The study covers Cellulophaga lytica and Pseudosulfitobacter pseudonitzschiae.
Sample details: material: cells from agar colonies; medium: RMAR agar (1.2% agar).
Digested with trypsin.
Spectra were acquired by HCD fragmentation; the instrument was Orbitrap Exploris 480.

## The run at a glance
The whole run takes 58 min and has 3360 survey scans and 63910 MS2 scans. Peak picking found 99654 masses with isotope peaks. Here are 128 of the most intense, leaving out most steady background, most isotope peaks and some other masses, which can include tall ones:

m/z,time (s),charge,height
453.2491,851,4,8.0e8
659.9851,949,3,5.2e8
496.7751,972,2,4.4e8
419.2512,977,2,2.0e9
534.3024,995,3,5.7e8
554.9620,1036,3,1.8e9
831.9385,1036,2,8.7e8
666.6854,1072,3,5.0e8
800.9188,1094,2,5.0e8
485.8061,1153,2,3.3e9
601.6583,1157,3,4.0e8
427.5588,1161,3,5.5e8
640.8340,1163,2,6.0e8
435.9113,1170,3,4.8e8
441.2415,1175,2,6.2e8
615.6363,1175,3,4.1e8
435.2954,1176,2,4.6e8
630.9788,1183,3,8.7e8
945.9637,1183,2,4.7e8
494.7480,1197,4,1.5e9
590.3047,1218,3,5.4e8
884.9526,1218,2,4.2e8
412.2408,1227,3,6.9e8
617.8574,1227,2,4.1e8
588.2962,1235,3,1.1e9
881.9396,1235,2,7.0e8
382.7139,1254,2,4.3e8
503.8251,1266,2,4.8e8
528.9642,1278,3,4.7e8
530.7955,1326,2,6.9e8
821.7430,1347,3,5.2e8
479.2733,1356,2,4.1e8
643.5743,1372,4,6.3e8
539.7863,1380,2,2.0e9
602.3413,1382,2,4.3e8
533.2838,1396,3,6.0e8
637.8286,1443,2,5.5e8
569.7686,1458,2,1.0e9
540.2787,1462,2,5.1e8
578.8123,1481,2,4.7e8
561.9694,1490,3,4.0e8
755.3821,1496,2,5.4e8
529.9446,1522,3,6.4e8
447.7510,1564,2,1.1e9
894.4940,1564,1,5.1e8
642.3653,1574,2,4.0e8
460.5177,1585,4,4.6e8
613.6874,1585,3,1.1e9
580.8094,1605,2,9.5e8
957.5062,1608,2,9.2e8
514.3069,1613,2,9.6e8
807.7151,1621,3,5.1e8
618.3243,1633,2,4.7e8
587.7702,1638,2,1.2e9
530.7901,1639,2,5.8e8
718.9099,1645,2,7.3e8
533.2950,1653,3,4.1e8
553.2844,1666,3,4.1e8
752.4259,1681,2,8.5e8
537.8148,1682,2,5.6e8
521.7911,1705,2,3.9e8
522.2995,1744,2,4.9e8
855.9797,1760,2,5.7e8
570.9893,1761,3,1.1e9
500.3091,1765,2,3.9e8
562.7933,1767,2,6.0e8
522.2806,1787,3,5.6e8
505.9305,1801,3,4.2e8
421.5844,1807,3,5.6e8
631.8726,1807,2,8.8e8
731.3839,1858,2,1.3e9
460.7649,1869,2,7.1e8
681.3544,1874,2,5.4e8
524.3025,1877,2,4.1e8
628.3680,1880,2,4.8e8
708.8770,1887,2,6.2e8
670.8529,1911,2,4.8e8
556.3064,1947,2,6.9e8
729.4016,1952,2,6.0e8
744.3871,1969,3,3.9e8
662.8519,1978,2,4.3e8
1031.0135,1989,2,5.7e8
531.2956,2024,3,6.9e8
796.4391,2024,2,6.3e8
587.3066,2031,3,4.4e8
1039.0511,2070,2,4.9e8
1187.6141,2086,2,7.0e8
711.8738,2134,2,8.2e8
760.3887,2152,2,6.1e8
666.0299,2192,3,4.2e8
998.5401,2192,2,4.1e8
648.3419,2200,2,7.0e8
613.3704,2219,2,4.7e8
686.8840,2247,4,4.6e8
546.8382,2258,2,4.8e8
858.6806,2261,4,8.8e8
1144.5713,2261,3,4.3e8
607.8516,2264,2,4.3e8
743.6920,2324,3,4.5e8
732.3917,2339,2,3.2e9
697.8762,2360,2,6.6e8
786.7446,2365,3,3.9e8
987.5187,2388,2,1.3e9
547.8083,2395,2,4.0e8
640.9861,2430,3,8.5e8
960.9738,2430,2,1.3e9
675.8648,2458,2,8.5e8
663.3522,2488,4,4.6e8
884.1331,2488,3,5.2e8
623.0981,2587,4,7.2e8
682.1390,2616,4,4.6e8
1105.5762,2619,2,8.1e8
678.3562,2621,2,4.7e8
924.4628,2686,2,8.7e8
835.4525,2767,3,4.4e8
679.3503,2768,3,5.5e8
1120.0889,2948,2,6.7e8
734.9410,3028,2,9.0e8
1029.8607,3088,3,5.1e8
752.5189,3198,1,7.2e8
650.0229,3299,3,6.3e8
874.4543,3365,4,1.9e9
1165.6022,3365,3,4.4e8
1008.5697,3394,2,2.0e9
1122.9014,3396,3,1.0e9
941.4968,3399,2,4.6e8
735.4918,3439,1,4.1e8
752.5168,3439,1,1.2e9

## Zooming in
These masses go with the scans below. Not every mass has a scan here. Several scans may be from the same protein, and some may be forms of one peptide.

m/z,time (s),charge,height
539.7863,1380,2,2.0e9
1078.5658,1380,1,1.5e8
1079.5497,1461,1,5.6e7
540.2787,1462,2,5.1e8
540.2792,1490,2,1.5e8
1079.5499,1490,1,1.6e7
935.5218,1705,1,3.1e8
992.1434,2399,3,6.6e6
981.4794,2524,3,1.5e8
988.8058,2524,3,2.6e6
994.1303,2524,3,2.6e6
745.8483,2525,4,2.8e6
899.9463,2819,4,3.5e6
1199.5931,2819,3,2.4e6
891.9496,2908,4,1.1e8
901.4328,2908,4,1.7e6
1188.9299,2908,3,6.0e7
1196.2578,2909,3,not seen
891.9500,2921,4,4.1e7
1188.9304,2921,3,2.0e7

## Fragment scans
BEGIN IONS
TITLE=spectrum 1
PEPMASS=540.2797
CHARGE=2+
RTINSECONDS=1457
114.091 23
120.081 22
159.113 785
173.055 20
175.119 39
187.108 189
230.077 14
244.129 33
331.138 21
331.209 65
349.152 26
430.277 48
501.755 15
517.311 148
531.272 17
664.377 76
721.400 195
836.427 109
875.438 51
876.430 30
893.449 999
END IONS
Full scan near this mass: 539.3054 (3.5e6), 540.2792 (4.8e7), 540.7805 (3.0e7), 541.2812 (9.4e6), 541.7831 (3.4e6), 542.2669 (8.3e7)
Proposed sequence: SVGN(+0.98)GFSVGVR
P(correct): 0.99
From: OmpA/MotB domain protein (Celly_1243, F0RGP2)
Fragment matches:
ion	m/z
y9	893.45
a2	159.11
y7	721.40
b2	187.11
y5	517.31
y8	836.43
y6	664.38
y3	331.21
y9-H2O	875.44
y4	430.28
y1	175.12
b3	244.13
y9-NH3	876.43
immonium F	120.08
GN(+0.98) internal	173.06
prec-H2O 2+	531.27
GN(+0.98)G internal	230.08

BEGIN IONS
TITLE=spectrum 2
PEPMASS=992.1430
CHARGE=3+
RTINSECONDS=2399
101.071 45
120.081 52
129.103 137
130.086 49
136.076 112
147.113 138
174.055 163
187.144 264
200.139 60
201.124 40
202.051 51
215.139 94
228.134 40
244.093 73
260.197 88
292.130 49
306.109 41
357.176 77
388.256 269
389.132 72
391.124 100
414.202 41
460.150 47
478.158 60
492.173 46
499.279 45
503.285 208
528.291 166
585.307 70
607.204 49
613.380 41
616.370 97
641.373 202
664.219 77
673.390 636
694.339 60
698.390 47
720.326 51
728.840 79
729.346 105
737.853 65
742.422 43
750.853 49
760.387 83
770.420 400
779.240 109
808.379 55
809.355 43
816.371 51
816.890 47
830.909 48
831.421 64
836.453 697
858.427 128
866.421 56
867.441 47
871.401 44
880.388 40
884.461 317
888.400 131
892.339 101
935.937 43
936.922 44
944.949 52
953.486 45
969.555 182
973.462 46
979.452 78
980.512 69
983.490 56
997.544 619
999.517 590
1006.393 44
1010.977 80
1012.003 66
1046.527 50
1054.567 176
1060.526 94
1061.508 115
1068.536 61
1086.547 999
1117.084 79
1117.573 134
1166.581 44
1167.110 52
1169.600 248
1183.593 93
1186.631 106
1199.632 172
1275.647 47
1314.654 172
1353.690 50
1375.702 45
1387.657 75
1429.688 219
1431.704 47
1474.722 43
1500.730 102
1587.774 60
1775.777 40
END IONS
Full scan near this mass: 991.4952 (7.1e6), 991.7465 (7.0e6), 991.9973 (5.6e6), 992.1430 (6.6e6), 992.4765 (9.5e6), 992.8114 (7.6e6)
Proposed sequence: GSLNRIENLGDW(+31.99)SADDLSYYGLDGAIK
P(correct): 0.90
From: OmpA/MotB domain protein (Celly_1243, F0RGP2)
Fragment matches:
ion	m/z
y10	1086.55
y8	836.45
y7	673.39
b9	997.54
y9	999.52
b7	770.42
b8	884.46
y4	388.26
b11	1169.60
y13	1429.69
y5	503.29
b6	641.37
a9	969.56
b10	1054.57
y11	1199.63
y12	1314.65
b5	528.29
y1	147.11
y1-H2O	129.10
b16 2+	888.40
immonium Y	136.08
b13-NH3 2+	729.35
y14	1500.73
GDW(+31.99) internal	391.12
y6	616.37
y2	260.20
b13-H2O 2+	728.84
b18-H2O 2+	979.45
IEN internal	357.18
b12	1387.66
EN internal	244.09
SADD internal	389.13
b11 2+	585.31
b9-NH3	980.51
b13 2+	737.85
y10-H2O	1068.54
y15	1587.77
LN-CO internal	200.14
b12 2+	694.34
GDW(+31.99)S internal	478.16
b17 2+	944.95
y1-NH3	130.09
y14 2+	750.85
b8-NH3	867.44
DW(+31.99)SA internal	492.17
b9 2+	499.28
a7	742.42
b17-H2O 2+	935.94
W(+31.99)S internal	306.11
ENLG internal	414.20
a6	613.38
SL internal	201.12
LN internal	228.13
b16	1775.78

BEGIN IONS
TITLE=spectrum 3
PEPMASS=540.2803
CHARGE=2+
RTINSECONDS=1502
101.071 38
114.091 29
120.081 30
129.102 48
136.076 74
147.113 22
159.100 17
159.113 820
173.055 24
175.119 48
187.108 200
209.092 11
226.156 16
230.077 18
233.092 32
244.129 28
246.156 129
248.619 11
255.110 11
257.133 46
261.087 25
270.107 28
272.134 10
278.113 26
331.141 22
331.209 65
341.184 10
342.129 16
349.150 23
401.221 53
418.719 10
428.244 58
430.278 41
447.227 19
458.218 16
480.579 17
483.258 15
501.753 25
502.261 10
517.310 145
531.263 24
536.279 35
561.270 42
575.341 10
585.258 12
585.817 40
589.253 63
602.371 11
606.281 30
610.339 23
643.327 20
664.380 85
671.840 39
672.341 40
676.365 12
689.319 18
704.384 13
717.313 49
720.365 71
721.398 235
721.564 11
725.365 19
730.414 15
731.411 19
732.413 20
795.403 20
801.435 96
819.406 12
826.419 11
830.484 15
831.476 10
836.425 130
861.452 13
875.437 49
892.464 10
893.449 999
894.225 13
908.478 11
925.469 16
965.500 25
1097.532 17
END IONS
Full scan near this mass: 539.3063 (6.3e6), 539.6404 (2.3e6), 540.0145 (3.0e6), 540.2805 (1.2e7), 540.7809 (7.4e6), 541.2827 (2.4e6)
The same precursor as scan 1. Shared peaks include scan 1's y1, y3, y4, y5, y6, y7, y8 and y9.
Proposed sequence: SVGN(+0.98)GFSVGVR
P(correct): 0.99
From: OmpA/MotB domain protein (Celly_1243, F0RGP2)
Fragment matches:
ion	m/z
y9	893.45
a2	159.11
y7	721.40
b2	187.11
y5	517.31
y8	836.43
y6	664.38
y3	331.21
y9-H2O	875.44
y1	175.12
y4	430.28
immonium F	120.08
b3	244.13
GN(+0.98) internal	173.06
y9 2+	447.23
GN(+0.98)G internal	230.08
b4-NH3	342.13
y8-NH3	819.41
y8 2+	418.72

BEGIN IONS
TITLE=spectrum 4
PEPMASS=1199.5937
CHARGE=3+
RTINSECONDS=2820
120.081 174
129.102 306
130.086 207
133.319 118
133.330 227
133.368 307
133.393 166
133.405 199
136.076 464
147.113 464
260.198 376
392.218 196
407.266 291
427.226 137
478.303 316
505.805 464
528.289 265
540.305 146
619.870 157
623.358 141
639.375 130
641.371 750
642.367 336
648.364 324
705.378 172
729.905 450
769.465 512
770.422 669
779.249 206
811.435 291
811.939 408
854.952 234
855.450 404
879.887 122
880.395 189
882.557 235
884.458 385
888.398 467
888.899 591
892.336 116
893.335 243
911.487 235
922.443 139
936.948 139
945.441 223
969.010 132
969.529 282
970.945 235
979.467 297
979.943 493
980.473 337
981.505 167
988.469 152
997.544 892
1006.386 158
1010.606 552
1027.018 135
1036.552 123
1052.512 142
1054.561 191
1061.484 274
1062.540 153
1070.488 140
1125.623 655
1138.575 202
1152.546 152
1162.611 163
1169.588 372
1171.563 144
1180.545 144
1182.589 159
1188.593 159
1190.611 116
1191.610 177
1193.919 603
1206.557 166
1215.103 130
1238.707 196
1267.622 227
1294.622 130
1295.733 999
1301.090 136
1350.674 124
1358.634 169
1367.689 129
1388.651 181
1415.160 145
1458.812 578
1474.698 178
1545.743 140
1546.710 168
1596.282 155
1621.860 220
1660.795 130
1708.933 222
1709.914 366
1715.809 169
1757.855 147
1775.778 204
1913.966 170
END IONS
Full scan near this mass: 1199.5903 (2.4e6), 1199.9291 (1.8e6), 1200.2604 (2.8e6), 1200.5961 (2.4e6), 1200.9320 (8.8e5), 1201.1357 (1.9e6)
Compared with scan 2, this peptide measures about 622.35 Da heavier. The peaks in common include scan 2's b8, b9, b10, b11, b16, b16 2+, y1 and y2. Moved by the same mass: that scan's y4 to 1010.61 (y9 here), y5 to 1125.62 (y10 here), y6 to 1238.71 (y11 here), y7 to 1295.73 (y12 here), y8 to 1458.81 (y13 here).
Proposed sequence: GSLNRIENLGDW(+31.99)SADDLSYYGLDGAIKYAFLK
P(correct): 0.85
From: OmpA/MotB domain protein (Celly_1243, F0RGP2)
Fragment matches:
ion	m/z
y12	1295.73
b9	997.54
b6	641.37
b7	770.42
y10	1125.62
prec-NH3 3+	1193.92
b16 2+ iso1	888.90
y13	1458.81
y9	1010.61
y6	769.47
b18-NH3 2+	979.94
b16 2+	888.40
immonium Y	136.08
y1	147.11
y9 2+	505.81
y13 2+	729.91
y14 2+ iso1	811.94
y15 2+ iso1	855.45
b8	884.46
y2	260.20
b11	1169.59
y12 2+	648.36
y4	478.30
y1-H2O	129.10
b18-H2O 2+	979.47
y3	407.27
y14 2+	811.44
b19-NH3 2+	1061.48
b5	528.29
y16 2+	911.49
y7	882.56
y15 2+	854.95
y14	1621.86
y1-NH3	130.09
b16	1775.78
y11	1238.71
b10	1054.56
b16-NH3 2+ iso1	880.40
b13	1474.70
immonium F	120.08
y11 2+	619.87
b18 2+	988.47
b11-NH3	1152.55
b6-H2O	623.36
b14	1545.74
y17 2+	969.01
y12-H2O 2+	639.38
b30-NH3 2+	1660.80
b10-H2O	1036.55
b16-NH3 2+	879.89

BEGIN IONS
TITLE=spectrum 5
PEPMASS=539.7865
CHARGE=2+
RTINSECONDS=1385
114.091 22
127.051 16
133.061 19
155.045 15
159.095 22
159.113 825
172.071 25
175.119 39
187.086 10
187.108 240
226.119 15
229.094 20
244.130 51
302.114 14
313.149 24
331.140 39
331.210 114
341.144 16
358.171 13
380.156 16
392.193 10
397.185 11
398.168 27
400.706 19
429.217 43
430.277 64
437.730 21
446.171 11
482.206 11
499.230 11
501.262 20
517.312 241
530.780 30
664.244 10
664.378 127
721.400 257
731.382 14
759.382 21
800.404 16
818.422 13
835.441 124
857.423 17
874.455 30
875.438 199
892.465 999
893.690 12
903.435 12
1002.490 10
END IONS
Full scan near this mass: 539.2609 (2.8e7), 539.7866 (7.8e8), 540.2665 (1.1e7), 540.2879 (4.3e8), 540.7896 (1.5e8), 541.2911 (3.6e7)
Compared with scan 1, the neutral mass is about 0.99 Da lighter. The peaks in common include scan 1's b2, b3, y1, y3, y4, y5, y6 and y7. Moved by the same mass: scan 1's y8 to 835.44, y9 to 892.47.
Proposed sequence: SVGNGFSVGVR
P(correct): 0.99
From: OmpA/MotB domain protein (Celly_1243, F0RGP2)
Fragment matches:
ion	m/z
y9	892.47
a2	159.11
y7	721.40
y5	517.31
b2	187.11
y9-NH3	875.44
y6	664.38
y8	835.44
y3	331.21
y4	430.28
b3	244.13
y1	175.12
y9-H2O	874.46
prec-H2O 2+	530.78
b5-NH3	398.17
GN internal	172.07
y9-H2O 2+	437.73
GNG internal	229.09
b4-NH3	341.14
b3-H2O	226.12
b4	358.17
y8-NH3	818.42
b5-H2O	397.19

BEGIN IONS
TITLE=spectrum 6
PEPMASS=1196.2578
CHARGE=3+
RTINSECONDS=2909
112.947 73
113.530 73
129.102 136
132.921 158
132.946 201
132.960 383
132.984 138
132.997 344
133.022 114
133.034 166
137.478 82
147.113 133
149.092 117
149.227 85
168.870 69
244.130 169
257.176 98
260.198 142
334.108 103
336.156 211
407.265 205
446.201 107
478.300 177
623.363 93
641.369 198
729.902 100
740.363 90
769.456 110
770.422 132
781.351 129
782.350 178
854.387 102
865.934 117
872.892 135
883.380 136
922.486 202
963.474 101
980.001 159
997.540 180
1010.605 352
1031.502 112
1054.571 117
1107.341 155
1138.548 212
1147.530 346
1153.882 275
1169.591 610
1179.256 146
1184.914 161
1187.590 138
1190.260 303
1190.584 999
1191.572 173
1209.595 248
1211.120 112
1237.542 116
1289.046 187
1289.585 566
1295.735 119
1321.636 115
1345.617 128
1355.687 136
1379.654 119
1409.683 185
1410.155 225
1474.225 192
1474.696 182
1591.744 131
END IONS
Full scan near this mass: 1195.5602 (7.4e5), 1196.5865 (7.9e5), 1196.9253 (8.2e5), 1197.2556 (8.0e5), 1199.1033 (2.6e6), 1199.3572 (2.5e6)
Against scan 4, this peptide measures about 10.01 Da lighter. The peaks in common include that scan's y1, y2, y3, y4, y6, y9, y12 and y13 2+. Shifted by that mass, divided by the ion's charge: that scan's b16 2+ to 883.38.
Proposed sequence: GSLNRIENLGDWSADDLSYYGLDGAIKYAFLK + a sodium ion in place of a proton (+21.982 Da) (site open)
P(correct): 0.90
From: OmpA/MotB domain protein (Celly_1243, F0RGP2)
Fragment matches:
ion	m/z
prec-NH3 3+	1190.58
b11	1169.59
y9	1010.61
prec-H2O 3+	1190.26
y21 2+	1209.60
y3	407.27
b6	641.37
b9	997.54
y4	478.30
y17 2+	980.00
y2	260.20
b12	1355.69
y1-H2O	129.10
b16 2+	883.38
y1	147.11
b7	770.42
y12	1295.74
b10	1054.57
y6	769.46
y13 2+	729.90
b6-H2O	623.36

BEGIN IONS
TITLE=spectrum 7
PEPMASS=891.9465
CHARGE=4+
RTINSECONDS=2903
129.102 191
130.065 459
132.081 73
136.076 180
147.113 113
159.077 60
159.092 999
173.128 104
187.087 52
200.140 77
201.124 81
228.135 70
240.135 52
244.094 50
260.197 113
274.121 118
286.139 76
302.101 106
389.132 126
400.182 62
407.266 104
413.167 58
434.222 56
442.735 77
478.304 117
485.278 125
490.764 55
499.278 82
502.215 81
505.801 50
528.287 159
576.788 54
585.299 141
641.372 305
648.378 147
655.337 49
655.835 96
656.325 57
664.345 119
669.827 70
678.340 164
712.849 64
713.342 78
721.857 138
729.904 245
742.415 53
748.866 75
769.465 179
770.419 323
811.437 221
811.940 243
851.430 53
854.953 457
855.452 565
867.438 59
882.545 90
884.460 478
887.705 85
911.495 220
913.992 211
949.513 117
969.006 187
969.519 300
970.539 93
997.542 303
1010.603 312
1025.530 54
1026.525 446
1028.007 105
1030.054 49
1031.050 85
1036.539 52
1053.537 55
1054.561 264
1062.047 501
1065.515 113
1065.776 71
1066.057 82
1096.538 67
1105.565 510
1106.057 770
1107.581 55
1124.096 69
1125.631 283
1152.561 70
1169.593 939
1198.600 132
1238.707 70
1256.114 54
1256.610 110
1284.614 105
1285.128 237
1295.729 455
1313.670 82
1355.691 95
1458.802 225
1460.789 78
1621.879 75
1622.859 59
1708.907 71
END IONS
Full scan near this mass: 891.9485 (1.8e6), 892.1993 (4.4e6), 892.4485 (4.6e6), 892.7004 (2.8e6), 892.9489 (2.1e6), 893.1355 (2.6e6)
Compared with scan 6, this peptide measures about 21.99 Da lighter. The peaks in common include that scan's y1, y2, y3, y4, y6, y9, y12 and y13 2+. Moved by the same mass, divided by the ion's charge: scan 6's y17 2+ to 969.01, y21 2+ to 1198.60.
Proposed sequence: GSLNRIENLGDWSADDLSYYGLDGAIKYAFLK
P(correct): 0.99
From: OmpA/MotB domain protein (Celly_1243, F0RGP2)
Fragment matches:
ion	m/z
immonium W	159.09
b11	1169.59
y20 2+ iso1	1106.06
y15 2+ iso1	855.45
y20 2+	1105.57
y19 2+	1062.05
b8	884.46
y15 2+	854.95
y12	1295.73
y18 2+	1026.53
b7	770.42
y9	1010.60
b6	641.37
b9	997.54
y10	1125.63
b10	1054.56
y13 2+	729.90
y14 2+ iso1	811.94
y13	1458.80
y14 2+	811.44
y16 2+	911.50
y1-H2O	129.10
y17 2+	969.01
immonium Y	136.08
y6	769.47
b12 2+	678.34
b5	528.29
y12 2+	648.38
b11 2+	585.30
b13 2+	721.86
y21 2+	1198.60
SADD internal	389.13
WS internal	274.12
y4	478.30
y2	260.20
y1	147.11
y22 2+ iso1	1256.61
ADD internal	302.10
y23 2+	1284.61
y3	407.27
SL-CO internal	173.13
b12	1355.69
y7	882.55
prec-NH3 4+	887.71
b9 2+	499.28
SL internal	201.12
b13-NH3 2+	713.34
LN-CO internal	200.14
b8 2+	442.74
LGD internal	286.14
y14	1621.88
b14-NH3 2+	748.87
y15	1708.91
b12-NH3 2+	669.83
b11-NH3	1152.56
y11	1238.71
LN internal	228.14
y20-H2O 2+	1096.54
b13-H2O 2+	712.85
NLGD internal	400.18
SA internal	159.08
b8-NH3	867.44
b8-NH3 2+	434.22
y19-NH3 2+	1053.54
b9-NH3 2+	490.76
b11-NH3 2+	576.79
y22 2+	1256.11
b10-H2O	1036.54
b3-H2O	240.14
y9 2+	505.80
EN internal	244.09

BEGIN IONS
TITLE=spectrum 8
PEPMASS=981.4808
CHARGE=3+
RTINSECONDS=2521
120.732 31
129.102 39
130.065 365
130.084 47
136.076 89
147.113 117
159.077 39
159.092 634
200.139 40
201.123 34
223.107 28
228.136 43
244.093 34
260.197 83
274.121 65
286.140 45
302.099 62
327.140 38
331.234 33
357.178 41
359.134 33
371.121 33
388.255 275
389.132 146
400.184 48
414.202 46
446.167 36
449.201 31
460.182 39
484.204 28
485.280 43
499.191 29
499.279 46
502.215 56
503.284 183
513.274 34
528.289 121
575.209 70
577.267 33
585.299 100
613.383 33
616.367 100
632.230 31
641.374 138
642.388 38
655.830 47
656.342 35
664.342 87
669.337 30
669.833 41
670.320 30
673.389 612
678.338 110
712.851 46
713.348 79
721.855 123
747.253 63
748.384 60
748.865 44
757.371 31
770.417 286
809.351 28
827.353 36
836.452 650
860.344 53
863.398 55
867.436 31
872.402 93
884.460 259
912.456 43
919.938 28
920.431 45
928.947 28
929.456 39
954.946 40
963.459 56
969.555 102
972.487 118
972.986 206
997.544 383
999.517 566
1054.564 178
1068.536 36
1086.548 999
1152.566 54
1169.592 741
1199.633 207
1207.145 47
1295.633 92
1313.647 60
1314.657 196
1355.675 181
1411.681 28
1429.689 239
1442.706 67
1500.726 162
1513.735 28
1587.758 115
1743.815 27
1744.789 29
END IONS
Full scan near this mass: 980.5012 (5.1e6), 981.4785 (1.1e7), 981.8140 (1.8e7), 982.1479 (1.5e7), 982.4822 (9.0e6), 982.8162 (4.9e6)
Compared with scan 2, the neutral mass is about 31.99 Da lighter. Recurring here: that scan's y8, y9, y10, y11, y12, y13, y14 and y15. Shifted by that mass, divided by the ion's charge: that scan's b12 to 1355.68, b12 2+ to 678.34, b13 2+ to 721.86, b16 2+ to 872.40, b17 2+ to 928.95.
Proposed sequence: GSLNRIENLGDWSADDLSYYGLDGAIK
P(correct): 0.99
From: OmpA/MotB domain protein (Celly_1243, F0RGP2)
Fragment matches:
ion	m/z
y10	1086.55
b11	1169.59
y8	836.45
immonium W	159.09
y7	673.39
y9	999.52
b9	997.54
b7	770.42
y4	388.26
b8	884.46
y13	1429.69
y11	1199.63
y12	1314.66
y5	503.28
b12	1355.68
b10	1054.56
y14	1500.73
SADD internal	389.13
b6	641.37
b13 2+	721.86
b5	528.29
y1	147.11
y15	1587.76
b12 2+	678.34
a9	969.56
b11 2+	585.30
y6	616.37
b16 2+	872.40
immonium Y	136.08
y2	260.20
b13-NH3 2+	713.35
b13	1442.71
WS internal	274.12
ADD internal	302.10
b18-H2O 2+	963.46
b16-H2O 2+	863.40
b11-NH3	1152.57
NLGD internal	400.18
y1-NH3	130.08
b9 2+	499.28
b13-H2O 2+	712.85
LGD internal	286.14
b17-NH3 2+	920.43
b14-NH3 2+	748.87
LN internal	228.14
IEN internal	357.18
b12-NH3 2+	669.83
LN-CO internal	200.14
y1-H2O	129.10
DWSA internal	460.18
SA internal	159.08
b17 2+ iso1	929.46
GDWS internal	446.17
y10-H2O	1068.54
SL internal	201.12
EN internal	244.09
a6	613.38
GDW internal	359.13
y3	331.23
b8-NH3	867.44
b14 2+	757.37
YGLD internal	449.20
b12-H2O 2+	669.34
b17-H2O 2+	919.94
b17 2+	928.95
b14	1513.74
y13-H2O	1411.68

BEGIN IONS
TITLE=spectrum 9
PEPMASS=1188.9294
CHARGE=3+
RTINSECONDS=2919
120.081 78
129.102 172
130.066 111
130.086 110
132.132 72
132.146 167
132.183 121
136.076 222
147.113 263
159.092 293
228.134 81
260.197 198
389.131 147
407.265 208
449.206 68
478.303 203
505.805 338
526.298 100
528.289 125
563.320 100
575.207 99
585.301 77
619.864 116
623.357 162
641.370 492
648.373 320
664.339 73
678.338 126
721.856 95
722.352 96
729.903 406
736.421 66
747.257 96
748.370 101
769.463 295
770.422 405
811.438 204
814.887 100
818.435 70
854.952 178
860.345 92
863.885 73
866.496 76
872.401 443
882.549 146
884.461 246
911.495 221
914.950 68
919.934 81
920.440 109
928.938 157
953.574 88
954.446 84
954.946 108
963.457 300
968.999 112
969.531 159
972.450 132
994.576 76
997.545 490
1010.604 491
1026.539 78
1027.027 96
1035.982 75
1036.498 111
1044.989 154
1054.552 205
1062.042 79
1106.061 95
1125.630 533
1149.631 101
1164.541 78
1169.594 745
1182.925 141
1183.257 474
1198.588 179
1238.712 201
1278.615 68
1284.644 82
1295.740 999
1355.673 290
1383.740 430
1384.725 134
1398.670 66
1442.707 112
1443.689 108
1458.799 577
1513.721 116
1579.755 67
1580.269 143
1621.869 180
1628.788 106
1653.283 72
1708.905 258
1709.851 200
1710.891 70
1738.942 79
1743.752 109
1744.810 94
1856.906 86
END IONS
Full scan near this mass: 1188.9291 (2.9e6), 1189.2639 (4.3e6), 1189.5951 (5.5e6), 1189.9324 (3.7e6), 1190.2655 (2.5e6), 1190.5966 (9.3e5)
The same neutral mass as scan 7, in a different charge state and at about the same time. The peaks in common include scan 7's y14, y14 2+, y15, y15 2+, y16 2+, y17 2+, y19 2+ and y21 2+.
Proposed sequence: GSLNRIENLGDWSADDLSYYGLDGAIKYAFLK
P(correct): 0.99
From: OmpA/MotB domain protein (Celly_1243, F0RGP2)
Fragment matches:
ion	m/z
y12	1295.74
b11	1169.59
y13	1458.80
y10	1125.63
b6	641.37
y9	1010.60
b9	997.55
prec-NH3 3+	1183.26
b16 2+	872.40
y13 2+	729.90
b7	770.42
y9 2+	505.81
y12 2+	648.37
b18-H2O 2+	963.46
y6	769.46
immonium W	159.09
b12	1355.67
y1	147.11
y15	1708.91
b8	884.46
immonium Y	136.08
y16 2+	911.50
y3	407.27
b10	1054.55
y14 2+	811.44
y4	478.30
y11	1238.71
b31 2+	1709.85
y2	260.20
y14	1621.87
y21 2+	1198.59
y15 2+	854.95
y1-H2O	129.10
b6-H2O	623.36
b17 2+	928.94
b19-H2O 2+	1044.99
SADD internal	389.13
y7	882.55
b29 2+ iso1	1580.27
prec-H2O 3+	1182.93
b18 2+	972.45
b12 2+	678.34
b5	528.29
b14	1513.72
y11 2+	619.86
y17 2+	969.00
b13	1442.71
y1-NH3	130.09
b17-NH3 2+	920.44
b15	1628.79
b14-H2O 2+	748.37
b15 2+	814.89
y10 2+	563.32
b13 2+ iso1	722.35
b13 2+	721.86
y8	953.57
b17	1856.91
LN internal	228.13
b17-H2O 2+	919.93
y19 2+	1062.04
immonium F	120.08
b11 2+	585.30
b16-NH3 2+	863.89
b30 2+	1653.28
YGLD internal	449.21
b29 2+	1579.76
b26 2+	1398.67

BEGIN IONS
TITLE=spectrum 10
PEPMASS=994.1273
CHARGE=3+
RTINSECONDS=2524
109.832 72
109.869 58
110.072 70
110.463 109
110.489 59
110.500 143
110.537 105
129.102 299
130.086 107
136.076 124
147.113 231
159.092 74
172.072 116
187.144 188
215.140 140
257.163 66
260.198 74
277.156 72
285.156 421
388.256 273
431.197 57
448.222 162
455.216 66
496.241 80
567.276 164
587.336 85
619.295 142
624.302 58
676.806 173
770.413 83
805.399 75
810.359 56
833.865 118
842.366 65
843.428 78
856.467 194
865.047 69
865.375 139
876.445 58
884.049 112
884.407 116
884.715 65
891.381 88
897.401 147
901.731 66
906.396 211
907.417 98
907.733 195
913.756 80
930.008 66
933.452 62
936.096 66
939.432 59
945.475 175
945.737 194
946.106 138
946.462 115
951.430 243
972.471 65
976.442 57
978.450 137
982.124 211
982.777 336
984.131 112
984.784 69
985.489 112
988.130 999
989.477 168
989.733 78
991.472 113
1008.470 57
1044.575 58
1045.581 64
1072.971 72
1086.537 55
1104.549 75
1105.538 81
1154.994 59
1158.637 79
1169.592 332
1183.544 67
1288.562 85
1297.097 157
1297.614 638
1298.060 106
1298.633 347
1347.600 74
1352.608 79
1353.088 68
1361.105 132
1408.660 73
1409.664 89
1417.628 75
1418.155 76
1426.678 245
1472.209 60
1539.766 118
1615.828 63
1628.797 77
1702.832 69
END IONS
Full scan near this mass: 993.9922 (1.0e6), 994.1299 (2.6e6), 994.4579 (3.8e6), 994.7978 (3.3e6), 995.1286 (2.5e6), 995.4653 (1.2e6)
Proposed sequence: GSLNRIENLGDWSADDLSYYGLDGAIK and a calcium ion in place of two protons (+37.947 Da), position not fixed by the fragments
P(correct): 0.40
From: OmpA/MotB domain protein (Celly_1243, F0RGP2), if the peptide is right
Fragment matches:
ion	m/z
prec-H2O 3+	988.13
NLG internal	285.16
b11	1169.59
y1-H2O	129.10
y4	388.26
y1	147.11
y16 2+	906.40
y12 2+	676.81
y16-H2O 2+	897.40
y25 3+	946.11
b25 2+	1361.11
immonium Y	136.08
y1-NH3	130.09
y25-H2O 2+	1409.66
b16 2+	891.38
b23-NH3 2+	1288.56
b7	770.41
y12	1352.61
b15	1628.80
b26 2+	1417.63
y2	260.20
immonium W	159.09
b19 2+	1072.97
y24-H2O 2+	1353.09
y10	1086.54

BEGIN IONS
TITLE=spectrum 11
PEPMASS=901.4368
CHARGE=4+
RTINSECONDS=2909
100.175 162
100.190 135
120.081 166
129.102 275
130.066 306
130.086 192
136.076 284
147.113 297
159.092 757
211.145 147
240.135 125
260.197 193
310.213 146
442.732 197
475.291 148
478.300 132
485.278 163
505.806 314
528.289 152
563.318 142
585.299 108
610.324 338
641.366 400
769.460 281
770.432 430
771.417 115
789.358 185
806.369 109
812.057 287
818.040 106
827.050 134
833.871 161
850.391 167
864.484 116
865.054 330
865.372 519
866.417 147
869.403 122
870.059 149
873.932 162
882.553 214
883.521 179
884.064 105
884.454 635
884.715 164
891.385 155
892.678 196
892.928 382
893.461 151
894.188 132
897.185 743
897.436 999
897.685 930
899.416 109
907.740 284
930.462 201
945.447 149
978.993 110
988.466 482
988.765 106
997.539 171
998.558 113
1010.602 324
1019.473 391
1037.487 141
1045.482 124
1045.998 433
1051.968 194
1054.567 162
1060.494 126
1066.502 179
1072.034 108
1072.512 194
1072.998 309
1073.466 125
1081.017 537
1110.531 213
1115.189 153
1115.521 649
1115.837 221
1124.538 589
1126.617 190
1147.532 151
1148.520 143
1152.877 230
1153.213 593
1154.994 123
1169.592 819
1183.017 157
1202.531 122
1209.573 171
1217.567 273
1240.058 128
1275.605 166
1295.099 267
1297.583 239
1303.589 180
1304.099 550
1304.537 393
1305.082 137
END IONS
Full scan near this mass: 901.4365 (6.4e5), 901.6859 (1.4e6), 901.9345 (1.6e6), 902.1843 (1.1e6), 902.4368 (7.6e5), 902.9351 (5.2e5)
Relative to scan 9, the neutral mass is about 37.95 Da heavier. Shared peaks include that scan's y1, y2, y4, y6, y7, y9, y9 2+ and y10 2+. Moved by the same mass, divided by the ion's charge: that scan's b15 2+ to 833.87, b16 2+ to 891.39, y19 2+ to 1081.02, y21 2+ to 1217.57.
Proposed sequence: GSLNRIENLGDWSADDLSYYGLDGAIKYAFLK with a calcium ion in place of two protons (+37.947 Da) (unlocalised)
P(correct): 0.90
From: OmpA/MotB domain protein (Celly_1243, F0RGP2)
Fragment matches:
ion	m/z
prec-NH3 4+ iso1	897.44
prec-NH3 4+ iso2	897.69
b11	1169.59
immonium W	159.09
prec-NH3 4+	897.19
y20-H2O 2+	1115.52
b8	884.45
b31 3+ iso1	1153.21
y20 2+	1124.54
y19 2+	1081.02
b6	641.37
y9	1010.60
y9 2+	505.81
y1	147.11
y21 3+	812.06
immonium Y	136.08
y6	769.46
y1-H2O	129.10
y21 2+	1217.57
y23-NH3 2+	1295.10
b31 3+	1152.88
y7	882.55
b8 2+	442.73
y19-NH3 2+	1072.51
y2	260.20
y1-NH3	130.09
y23 2+	1303.59
b9	997.54
y22 3+	850.39
immonium F	120.08
b10	1054.57
b15 2+	833.87
b21 2+	1183.02
b16 2+	891.39
b30 3+	1115.19
b5	528.29
y10 2+	563.32
y4	478.30
b3-H2O	240.14
y18 2+	1045.48
y23 3+	869.40
b11 2+	585.30

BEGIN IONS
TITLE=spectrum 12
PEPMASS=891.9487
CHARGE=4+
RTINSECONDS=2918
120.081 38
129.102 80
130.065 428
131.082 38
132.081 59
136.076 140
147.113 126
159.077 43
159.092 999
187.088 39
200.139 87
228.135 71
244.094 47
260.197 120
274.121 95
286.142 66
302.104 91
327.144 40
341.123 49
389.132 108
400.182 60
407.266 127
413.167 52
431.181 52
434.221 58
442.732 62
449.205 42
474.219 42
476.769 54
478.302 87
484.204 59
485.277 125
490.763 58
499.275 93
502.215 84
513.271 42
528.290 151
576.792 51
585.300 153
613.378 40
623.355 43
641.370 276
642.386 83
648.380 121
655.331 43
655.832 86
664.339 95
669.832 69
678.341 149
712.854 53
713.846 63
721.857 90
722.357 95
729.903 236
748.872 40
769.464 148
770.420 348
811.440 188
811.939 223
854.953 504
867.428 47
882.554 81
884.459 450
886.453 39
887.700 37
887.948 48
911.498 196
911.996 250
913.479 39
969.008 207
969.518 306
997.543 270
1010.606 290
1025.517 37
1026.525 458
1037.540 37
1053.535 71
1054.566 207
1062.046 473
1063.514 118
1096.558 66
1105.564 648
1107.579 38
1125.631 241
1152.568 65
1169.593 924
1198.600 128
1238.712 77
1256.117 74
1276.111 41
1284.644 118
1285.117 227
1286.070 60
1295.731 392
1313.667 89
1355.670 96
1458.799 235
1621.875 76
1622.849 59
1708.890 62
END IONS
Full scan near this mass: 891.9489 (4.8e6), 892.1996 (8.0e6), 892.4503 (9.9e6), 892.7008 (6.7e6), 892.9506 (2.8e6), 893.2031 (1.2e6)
The same neutral mass as scan 9, at another charge and at about the same time. Shared peaks include that scan's y14, y14 2+, y15, y15 2+, y16 2+, y17 2+, y19 2+ and y21 2+.
Proposed sequence: GSLNRIENLGDWSADDLSYYGLDGAIKYAFLK
P(correct): 0.99
From: OmpA/MotB domain protein (Celly_1243, F0RGP2)
Fragment matches:
ion	m/z
immonium W	159.09
b11	1169.59
y20 2+	1105.56
y15 2+	854.95
y19 2+	1062.05
y18 2+	1026.53
b8	884.46
y12	1295.73
b7	770.42
y17 2+ iso1	969.52
y9	1010.61
b6	641.37
b9	997.54
y16 2+ iso1	912.00
y10	1125.63
y13 2+	729.90
y13	1458.80
y14 2+ iso1	811.94
b10	1054.57
y17 2+	969.01
y16 2+	911.50
y14 2+	811.44
b11 2+	585.30
b5	528.29
b12 2+	678.34
y6	769.46
immonium Y	136.08
y21 2+	1198.60
y3	407.27
y1	147.11
y12 2+	648.38
y2	260.20
SADD internal	389.13
b12	1355.67
WS internal	274.12
b13 2+ iso1	722.36
b9 2+	499.28
b13 2+	721.86
LN-CO internal	200.14
y4	478.30
y7	882.55
y1-H2O	129.10
y11	1238.71
y14	1621.88
y22 2+	1256.12
y19-NH3 2+	1053.54
LN internal	228.14
b12-NH3 2+	669.83
y20-H2O 2+	1096.56
LGD internal	286.14
b11-NH3	1152.57
y15	1708.89
b8 2+	442.73
NLGD internal	400.18
b8-NH3 2+	434.22
b9-NH3 2+	490.76
b13-H2O 2+	712.85
DDLS internal	431.18
b11-NH3 2+	576.79
prec-NH3 4+ iso1	887.95
b8-NH3	867.43
EN internal	244.09
SA internal	159.08
b6-H2O	623.36
YGLD internal	449.21
y23-NH3 2+	1276.11
a6	613.38
b14-NH3 2+	748.87
immonium F	120.08
SA-CO internal	131.08
b10-NH3	1037.54
prec-NH3 4+	887.70

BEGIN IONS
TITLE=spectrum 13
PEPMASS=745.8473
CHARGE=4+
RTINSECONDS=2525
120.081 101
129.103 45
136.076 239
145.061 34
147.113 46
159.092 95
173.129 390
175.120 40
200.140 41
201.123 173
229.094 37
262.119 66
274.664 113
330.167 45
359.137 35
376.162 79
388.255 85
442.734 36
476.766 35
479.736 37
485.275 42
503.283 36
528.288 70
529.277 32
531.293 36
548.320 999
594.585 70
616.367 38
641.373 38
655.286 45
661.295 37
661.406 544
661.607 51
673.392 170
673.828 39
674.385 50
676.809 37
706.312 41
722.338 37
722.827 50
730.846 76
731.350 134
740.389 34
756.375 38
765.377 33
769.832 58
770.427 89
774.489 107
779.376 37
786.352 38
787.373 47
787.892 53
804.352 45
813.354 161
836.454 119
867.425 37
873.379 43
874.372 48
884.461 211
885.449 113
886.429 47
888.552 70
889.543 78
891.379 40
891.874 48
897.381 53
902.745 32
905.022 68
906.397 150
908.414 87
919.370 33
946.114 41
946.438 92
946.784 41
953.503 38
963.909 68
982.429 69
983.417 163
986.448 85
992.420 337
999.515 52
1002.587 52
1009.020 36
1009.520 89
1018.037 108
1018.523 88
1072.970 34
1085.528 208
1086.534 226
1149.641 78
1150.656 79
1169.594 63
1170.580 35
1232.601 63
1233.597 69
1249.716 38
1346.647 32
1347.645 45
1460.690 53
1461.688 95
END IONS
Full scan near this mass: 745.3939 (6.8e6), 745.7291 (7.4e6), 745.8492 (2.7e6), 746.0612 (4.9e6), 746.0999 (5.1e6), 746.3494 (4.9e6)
Relative to scan 8, this peptide measures about 37.94 Da heavier. Recurring here: scan 8's b11, y1, y4, y5, y6, y7, y8 and y9. Shifted by that mass, divided by the ion's charge: scan 8's b16 2+ to 891.38.
Proposed sequence: GSLNRIENLGDWSADDLSYYGLDGAIK with a calcium ion in place of two protons (+37.947 Da); the site is not settled
P(correct): 0.90
From: OmpA/MotB domain protein (Celly_1243, F0RGP2)
Fragment matches:
ion	m/z
y18 2+	992.42
immonium Y	136.08
b8	884.46
y7	673.39
y18-H2O 2+	983.42
y15 2+	813.35
y16 2+	906.40
y8	836.45
immonium W	159.09
b7	770.43
y24 3+	908.41
y4	388.26
b5	528.29
b18-H2O 2+	982.43
y17 2+	963.91
b11	1169.59
y14 2+	769.83
y16-H2O 2+	897.38
y9	999.52
b16 2+ iso1	891.87
y1	147.11
y1-H2O	129.10
y15-H2O 2+	804.35
y5-H2O	485.28
y25 3+	946.11
b16 2+	891.38
b6	641.37
y6	616.37
b8-NH3	867.43
y12 2+	676.81
b8 2+	442.73
y5	503.28
GDW internal	359.14
b19 2+	1072.97
b2	145.06

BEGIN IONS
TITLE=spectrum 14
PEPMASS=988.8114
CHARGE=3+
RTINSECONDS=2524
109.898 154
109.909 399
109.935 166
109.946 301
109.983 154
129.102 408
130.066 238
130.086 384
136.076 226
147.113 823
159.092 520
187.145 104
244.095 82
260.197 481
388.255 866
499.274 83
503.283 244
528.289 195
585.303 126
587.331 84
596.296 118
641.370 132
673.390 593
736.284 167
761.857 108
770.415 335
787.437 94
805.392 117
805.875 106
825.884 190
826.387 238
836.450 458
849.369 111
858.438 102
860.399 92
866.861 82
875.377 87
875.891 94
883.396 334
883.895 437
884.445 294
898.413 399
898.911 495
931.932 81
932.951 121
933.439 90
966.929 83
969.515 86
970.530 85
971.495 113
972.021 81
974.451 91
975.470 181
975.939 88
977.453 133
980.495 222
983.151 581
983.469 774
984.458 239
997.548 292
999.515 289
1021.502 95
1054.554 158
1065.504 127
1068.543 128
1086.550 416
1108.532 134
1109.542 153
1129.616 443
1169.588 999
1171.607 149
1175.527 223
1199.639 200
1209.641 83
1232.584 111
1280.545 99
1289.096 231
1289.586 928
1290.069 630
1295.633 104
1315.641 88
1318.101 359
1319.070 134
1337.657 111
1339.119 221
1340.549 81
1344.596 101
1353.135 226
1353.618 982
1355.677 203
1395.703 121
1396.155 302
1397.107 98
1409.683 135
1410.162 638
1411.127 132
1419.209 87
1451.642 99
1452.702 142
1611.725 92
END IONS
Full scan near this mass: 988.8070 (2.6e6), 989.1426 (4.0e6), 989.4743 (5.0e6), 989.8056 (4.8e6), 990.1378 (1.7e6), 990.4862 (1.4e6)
Against scan 8, the neutral mass is about 21.99 Da heavier. Shared peaks include scan 8's y2, y4, y5, y7, y8, y9, y10 and y11. Shifted by that mass, divided by the ion's charge: that scan's b16 2+ to 883.40.
Proposed sequence: GSLNRIENLGDWSADDLSYYGLDGAIK, carrying a sodium ion in place of a proton (+21.982 Da) at an undetermined site
P(correct): 0.90
From: OmpA/MotB domain protein (Celly_1243, F0RGP2)
Fragment matches:
ion	m/z
b11	1169.59
y4	388.26
y1	147.11
y7	673.39
immonium W	159.09
y16 2+ iso1	898.91
y2	260.20
y8	836.45
b16 2+ iso1	883.90
y10	1086.55
y1-H2O	129.10
y16 2+	898.41
y1-NH3	130.09
b7	770.42
b16 2+	883.40
b8	884.45
b9	997.55
y9	999.52
y5	503.28
b15 2+ iso1	826.39
b23 2+	1289.10
immonium Y	136.08
b12	1355.68
y11	1199.64
b5	528.29
b15 2+	825.88
b10	1054.55
b6	641.37
y10-H2O	1068.54
b11 2+	585.30
b12-H2O	1337.66
y14 2+	761.86
b25-NH3 2+	1344.60
b23-NH3 2+	1280.55
y13	1451.64
b18-H2O 2+	974.45
y18-NH3 2+	975.94
b9 2+	499.27
EN internal	244.10

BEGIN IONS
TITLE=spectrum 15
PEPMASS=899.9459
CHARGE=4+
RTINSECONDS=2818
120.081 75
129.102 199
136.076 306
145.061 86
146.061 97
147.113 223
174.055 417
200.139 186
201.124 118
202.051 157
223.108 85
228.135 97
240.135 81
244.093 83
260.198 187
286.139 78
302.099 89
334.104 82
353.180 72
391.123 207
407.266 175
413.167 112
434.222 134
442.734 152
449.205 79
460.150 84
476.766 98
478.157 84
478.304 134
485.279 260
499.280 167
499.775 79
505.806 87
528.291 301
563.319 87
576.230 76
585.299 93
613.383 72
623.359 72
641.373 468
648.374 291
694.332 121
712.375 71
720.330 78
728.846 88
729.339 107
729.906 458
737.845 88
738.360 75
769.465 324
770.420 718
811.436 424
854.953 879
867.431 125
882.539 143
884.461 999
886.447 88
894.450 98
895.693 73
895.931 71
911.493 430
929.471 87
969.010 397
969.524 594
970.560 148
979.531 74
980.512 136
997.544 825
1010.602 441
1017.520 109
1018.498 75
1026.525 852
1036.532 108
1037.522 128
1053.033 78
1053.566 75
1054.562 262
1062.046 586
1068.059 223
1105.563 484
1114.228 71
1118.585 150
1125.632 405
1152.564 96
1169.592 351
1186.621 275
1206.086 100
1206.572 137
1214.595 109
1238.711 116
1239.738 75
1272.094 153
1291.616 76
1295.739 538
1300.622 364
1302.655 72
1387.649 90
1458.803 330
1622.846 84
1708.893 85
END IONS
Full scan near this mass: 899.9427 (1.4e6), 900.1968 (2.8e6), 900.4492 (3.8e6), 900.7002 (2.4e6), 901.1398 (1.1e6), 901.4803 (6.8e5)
The same neutral mass as scan 4, at another charge and at about the same time. The peaks in common include scan 4's y12, y12 2+, y13, y13 2+, y14 2+, y15 2+, y16 2+ and y17 2+.
Proposed sequence: GSLNRIENLGDW(+31.99)SADDLSYYGLDGAIKYAFLK
P(correct): 0.90
From: OmpA/MotB domain protein (Celly_1243, F0RGP2)
Fragment matches:
ion	m/z
b8	884.46
y15 2+	854.95
y18 2+	1026.53
b9	997.54
b7	770.42
y19 2+	1062.05
y12	1295.74
y20 2+	1105.56
b6	641.37
y13 2+	729.91
y9	1010.60
y16 2+	911.49
y14 2+	811.44
y10	1125.63
y17 2+	969.01
y23 2+	1300.62
b11	1169.59
y13	1458.80
y6	769.47
immonium Y	136.08
b5	528.29
y12 2+	648.37
b10	1054.56
y1	147.11
GDW(+31.99) internal	391.12
y1-H2O	129.10
y2	260.20
LN-CO internal	200.14
y3	407.27
b9 2+	499.28
y22 2+	1272.09
b8 2+	442.73
y7	882.54
b9-NH3	980.51
y4	478.30
b8-NH3 2+	434.22
b8-NH3	867.43
b12 2+	694.33
SL internal	201.12
y11	1238.71
y21 2+	1214.60
y18-H2O 2+	1017.52
b13-NH3 2+	729.34
y21-NH3 2+	1206.09
LN internal	228.14
b11-NH3	1152.56
b11 2+	585.30
b12	1387.65
ADD internal	302.10
b13 2+	737.85
b13-H2O 2+	728.85
y9 2+	505.81
y10 2+	563.32
b2	145.06
y15	1708.89
GDW(+31.99)S internal	478.16
EN internal	244.09
DW(+31.99) internal	334.10
b3-H2O	240.14
YGLD internal	449.21
y19-H2O 2+	1053.03
LGD internal	286.14
y23-H2O 2+	1291.62
immonium F	120.08
b9-H2O	979.53
prec-NH3 4+	895.69
a6	613.38
b6-H2O	623.36

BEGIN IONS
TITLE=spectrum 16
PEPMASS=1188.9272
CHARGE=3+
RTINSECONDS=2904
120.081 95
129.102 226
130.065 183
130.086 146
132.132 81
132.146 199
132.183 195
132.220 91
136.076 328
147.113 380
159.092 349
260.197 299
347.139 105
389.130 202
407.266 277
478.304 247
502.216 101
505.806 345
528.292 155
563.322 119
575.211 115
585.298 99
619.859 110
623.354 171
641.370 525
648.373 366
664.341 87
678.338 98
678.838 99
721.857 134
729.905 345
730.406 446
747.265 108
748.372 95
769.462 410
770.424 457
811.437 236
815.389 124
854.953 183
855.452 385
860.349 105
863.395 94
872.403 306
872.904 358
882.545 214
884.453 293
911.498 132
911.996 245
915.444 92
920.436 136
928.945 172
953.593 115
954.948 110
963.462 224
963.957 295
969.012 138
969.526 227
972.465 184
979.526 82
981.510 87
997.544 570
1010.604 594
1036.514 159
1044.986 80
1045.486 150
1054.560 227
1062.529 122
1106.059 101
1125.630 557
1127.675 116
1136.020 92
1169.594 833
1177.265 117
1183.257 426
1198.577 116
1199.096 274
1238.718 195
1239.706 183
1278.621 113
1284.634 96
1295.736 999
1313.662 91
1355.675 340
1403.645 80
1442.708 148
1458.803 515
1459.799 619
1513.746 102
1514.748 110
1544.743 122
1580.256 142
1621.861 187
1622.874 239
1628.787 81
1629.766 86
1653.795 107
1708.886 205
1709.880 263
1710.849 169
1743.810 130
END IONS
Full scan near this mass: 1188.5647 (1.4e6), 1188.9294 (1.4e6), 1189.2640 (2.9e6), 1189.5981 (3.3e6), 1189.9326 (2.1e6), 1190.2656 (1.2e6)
Same neutral mass as scan 7, at another charge and at about the same time. The peaks in common include scan 7's y14, y14 2+, y15, y15 2+, y16 2+, y17 2+, y21 2+ and y23 2+.
Proposed sequence: GSLNRIENLGDWSADDLSYYGLDGAIKYAFLK
P(correct): 0.99
From: OmpA/MotB domain protein (Celly_1243, F0RGP2)
Fragment matches:
ion	m/z
y12	1295.74
b11	1169.59
y13 iso1	1459.80
y9	1010.60
b9	997.54
y10	1125.63
b6	641.37
y13	1458.80
b7	770.42
y13 2+ iso1	730.41
prec-NH3 3+	1183.26
y6	769.46
y1	147.11
y12 2+	648.37
b16 2+ iso1	872.90
immonium W	159.09
y9 2+	505.81
y13 2+	729.91
b12	1355.68
immonium Y	136.08
b16 2+	872.40
y2	260.20
b18-NH3 2+	963.96
b8	884.45
y3	407.27
y15 iso1	1709.88
y4	478.30
y16 2+ iso1	912.00
y14 iso1	1622.87
y14 2+	811.44
b10	1054.56
y1-H2O	129.10
b18-H2O 2+	963.46
y7	882.55
y15	1708.89
SADD internal	389.13
y11	1238.72
y14	1621.86
b18 2+	972.47
y15 2+	854.95
b17 2+	928.95
b6-H2O	623.35
y30 2+	1710.85
b5	528.29
b19-NH3 2+	1045.49
b13	1442.71
y1-NH3	130.09
y17 2+	969.01
b17-NH3 2+	920.44
b13 2+	721.86
y16 2+	911.50
b16	1743.81
y10 2+	563.32
y21 2+	1198.58
y8	953.59
y11 2+	619.86
b14 iso1	1514.75
b14	1513.75
b12 2+ iso1	678.84
b11 2+	585.30
b12 2+	678.34
y23 2+	1284.63
b14-H2O 2+	748.37
immonium F	120.08
b16-H2O 2+	863.40
b9-H2O	979.53
b15	1628.79
b19-H2O 2+	1044.99

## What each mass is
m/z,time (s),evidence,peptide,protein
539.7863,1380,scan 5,SVGNGFSVGVR,OmpA/MotB domain protein (F0RGP2)
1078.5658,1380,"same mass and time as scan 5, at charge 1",SVGNGFSVGVR,OmpA/MotB domain protein (F0RGP2)
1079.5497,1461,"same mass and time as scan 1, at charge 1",SVGN(+0.98)GFSVGVR,OmpA/MotB domain protein (F0RGP2)
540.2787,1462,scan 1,SVGN(+0.98)GFSVGVR,OmpA/MotB domain protein (F0RGP2)
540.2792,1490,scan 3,SVGN(+0.98)GFSVGVR,OmpA/MotB domain protein (F0RGP2)
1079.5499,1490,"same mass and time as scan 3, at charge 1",SVGN(+0.98)GFSVGVR,OmpA/MotB domain protein (F0RGP2)
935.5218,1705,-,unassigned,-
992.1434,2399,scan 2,GSLNRIENLGDW(+31.99)SADDLSYYGLDGAIK,OmpA/MotB domain protein (F0RGP2)
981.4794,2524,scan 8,GSLNRIENLGDWSADDLSYYGLDGAIK,OmpA/MotB domain protein (F0RGP2)
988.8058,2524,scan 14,GSLNRIENLGDWSADDLSYYGLDGAIK with a sodium ion in place of a proton (+21.982 Da) (unlocalised),OmpA/MotB domain protein (F0RGP2)
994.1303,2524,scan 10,GSLNRIENLGDWSADDLSYYGLDGAIK + a calcium ion in place of two protons (+37.947 Da) (site open) (only a guess),"OmpA/MotB domain protein (F0RGP2), if the peptide is right"
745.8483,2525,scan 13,"GSLNRIENLGDWSADDLSYYGLDGAIK plus a calcium ion in place of two protons (+37.947 Da), site not determined",OmpA/MotB domain protein (F0RGP2)
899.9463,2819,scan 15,GSLNRIENLGDW(+31.99)SADDLSYYGLDGAIKYAFLK,OmpA/MotB domain protein (F0RGP2)
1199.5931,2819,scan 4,GSLNRIENLGDW(+31.99)SADDLSYYGLDGAIKYAFLK,OmpA/MotB domain protein (F0RGP2)
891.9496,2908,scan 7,GSLNRIENLGDWSADDLSYYGLDGAIKYAFLK,OmpA/MotB domain protein (F0RGP2)
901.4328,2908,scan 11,"GSLNRIENLGDWSADDLSYYGLDGAIKYAFLK plus a calcium ion in place of two protons (+37.947 Da), site not determined",OmpA/MotB domain protein (F0RGP2)
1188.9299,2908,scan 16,GSLNRIENLGDWSADDLSYYGLDGAIKYAFLK,OmpA/MotB domain protein (F0RGP2)
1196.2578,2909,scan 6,"GSLNRIENLGDWSADDLSYYGLDGAIKYAFLK plus a sodium ion in place of a proton (+21.982 Da), site not determined",OmpA/MotB domain protein (F0RGP2)
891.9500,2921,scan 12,GSLNRIENLGDWSADDLSYYGLDGAIKYAFLK,OmpA/MotB domain protein (F0RGP2)
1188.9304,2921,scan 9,GSLNRIENLGDWSADDLSYYGLDGAIKYAFLK,OmpA/MotB domain protein (F0RGP2)

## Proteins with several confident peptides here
- Scans 1, 2, 3, 4, 5, 6, 7, 8, 9, 11, 12, 13, 14, 15 and 16: 3 peptides of OmpA/MotB domain protein (Celly_1243, F0RGP2). These scans cover residues 80-122 of its 452 residues. Scan 10 may belong here too.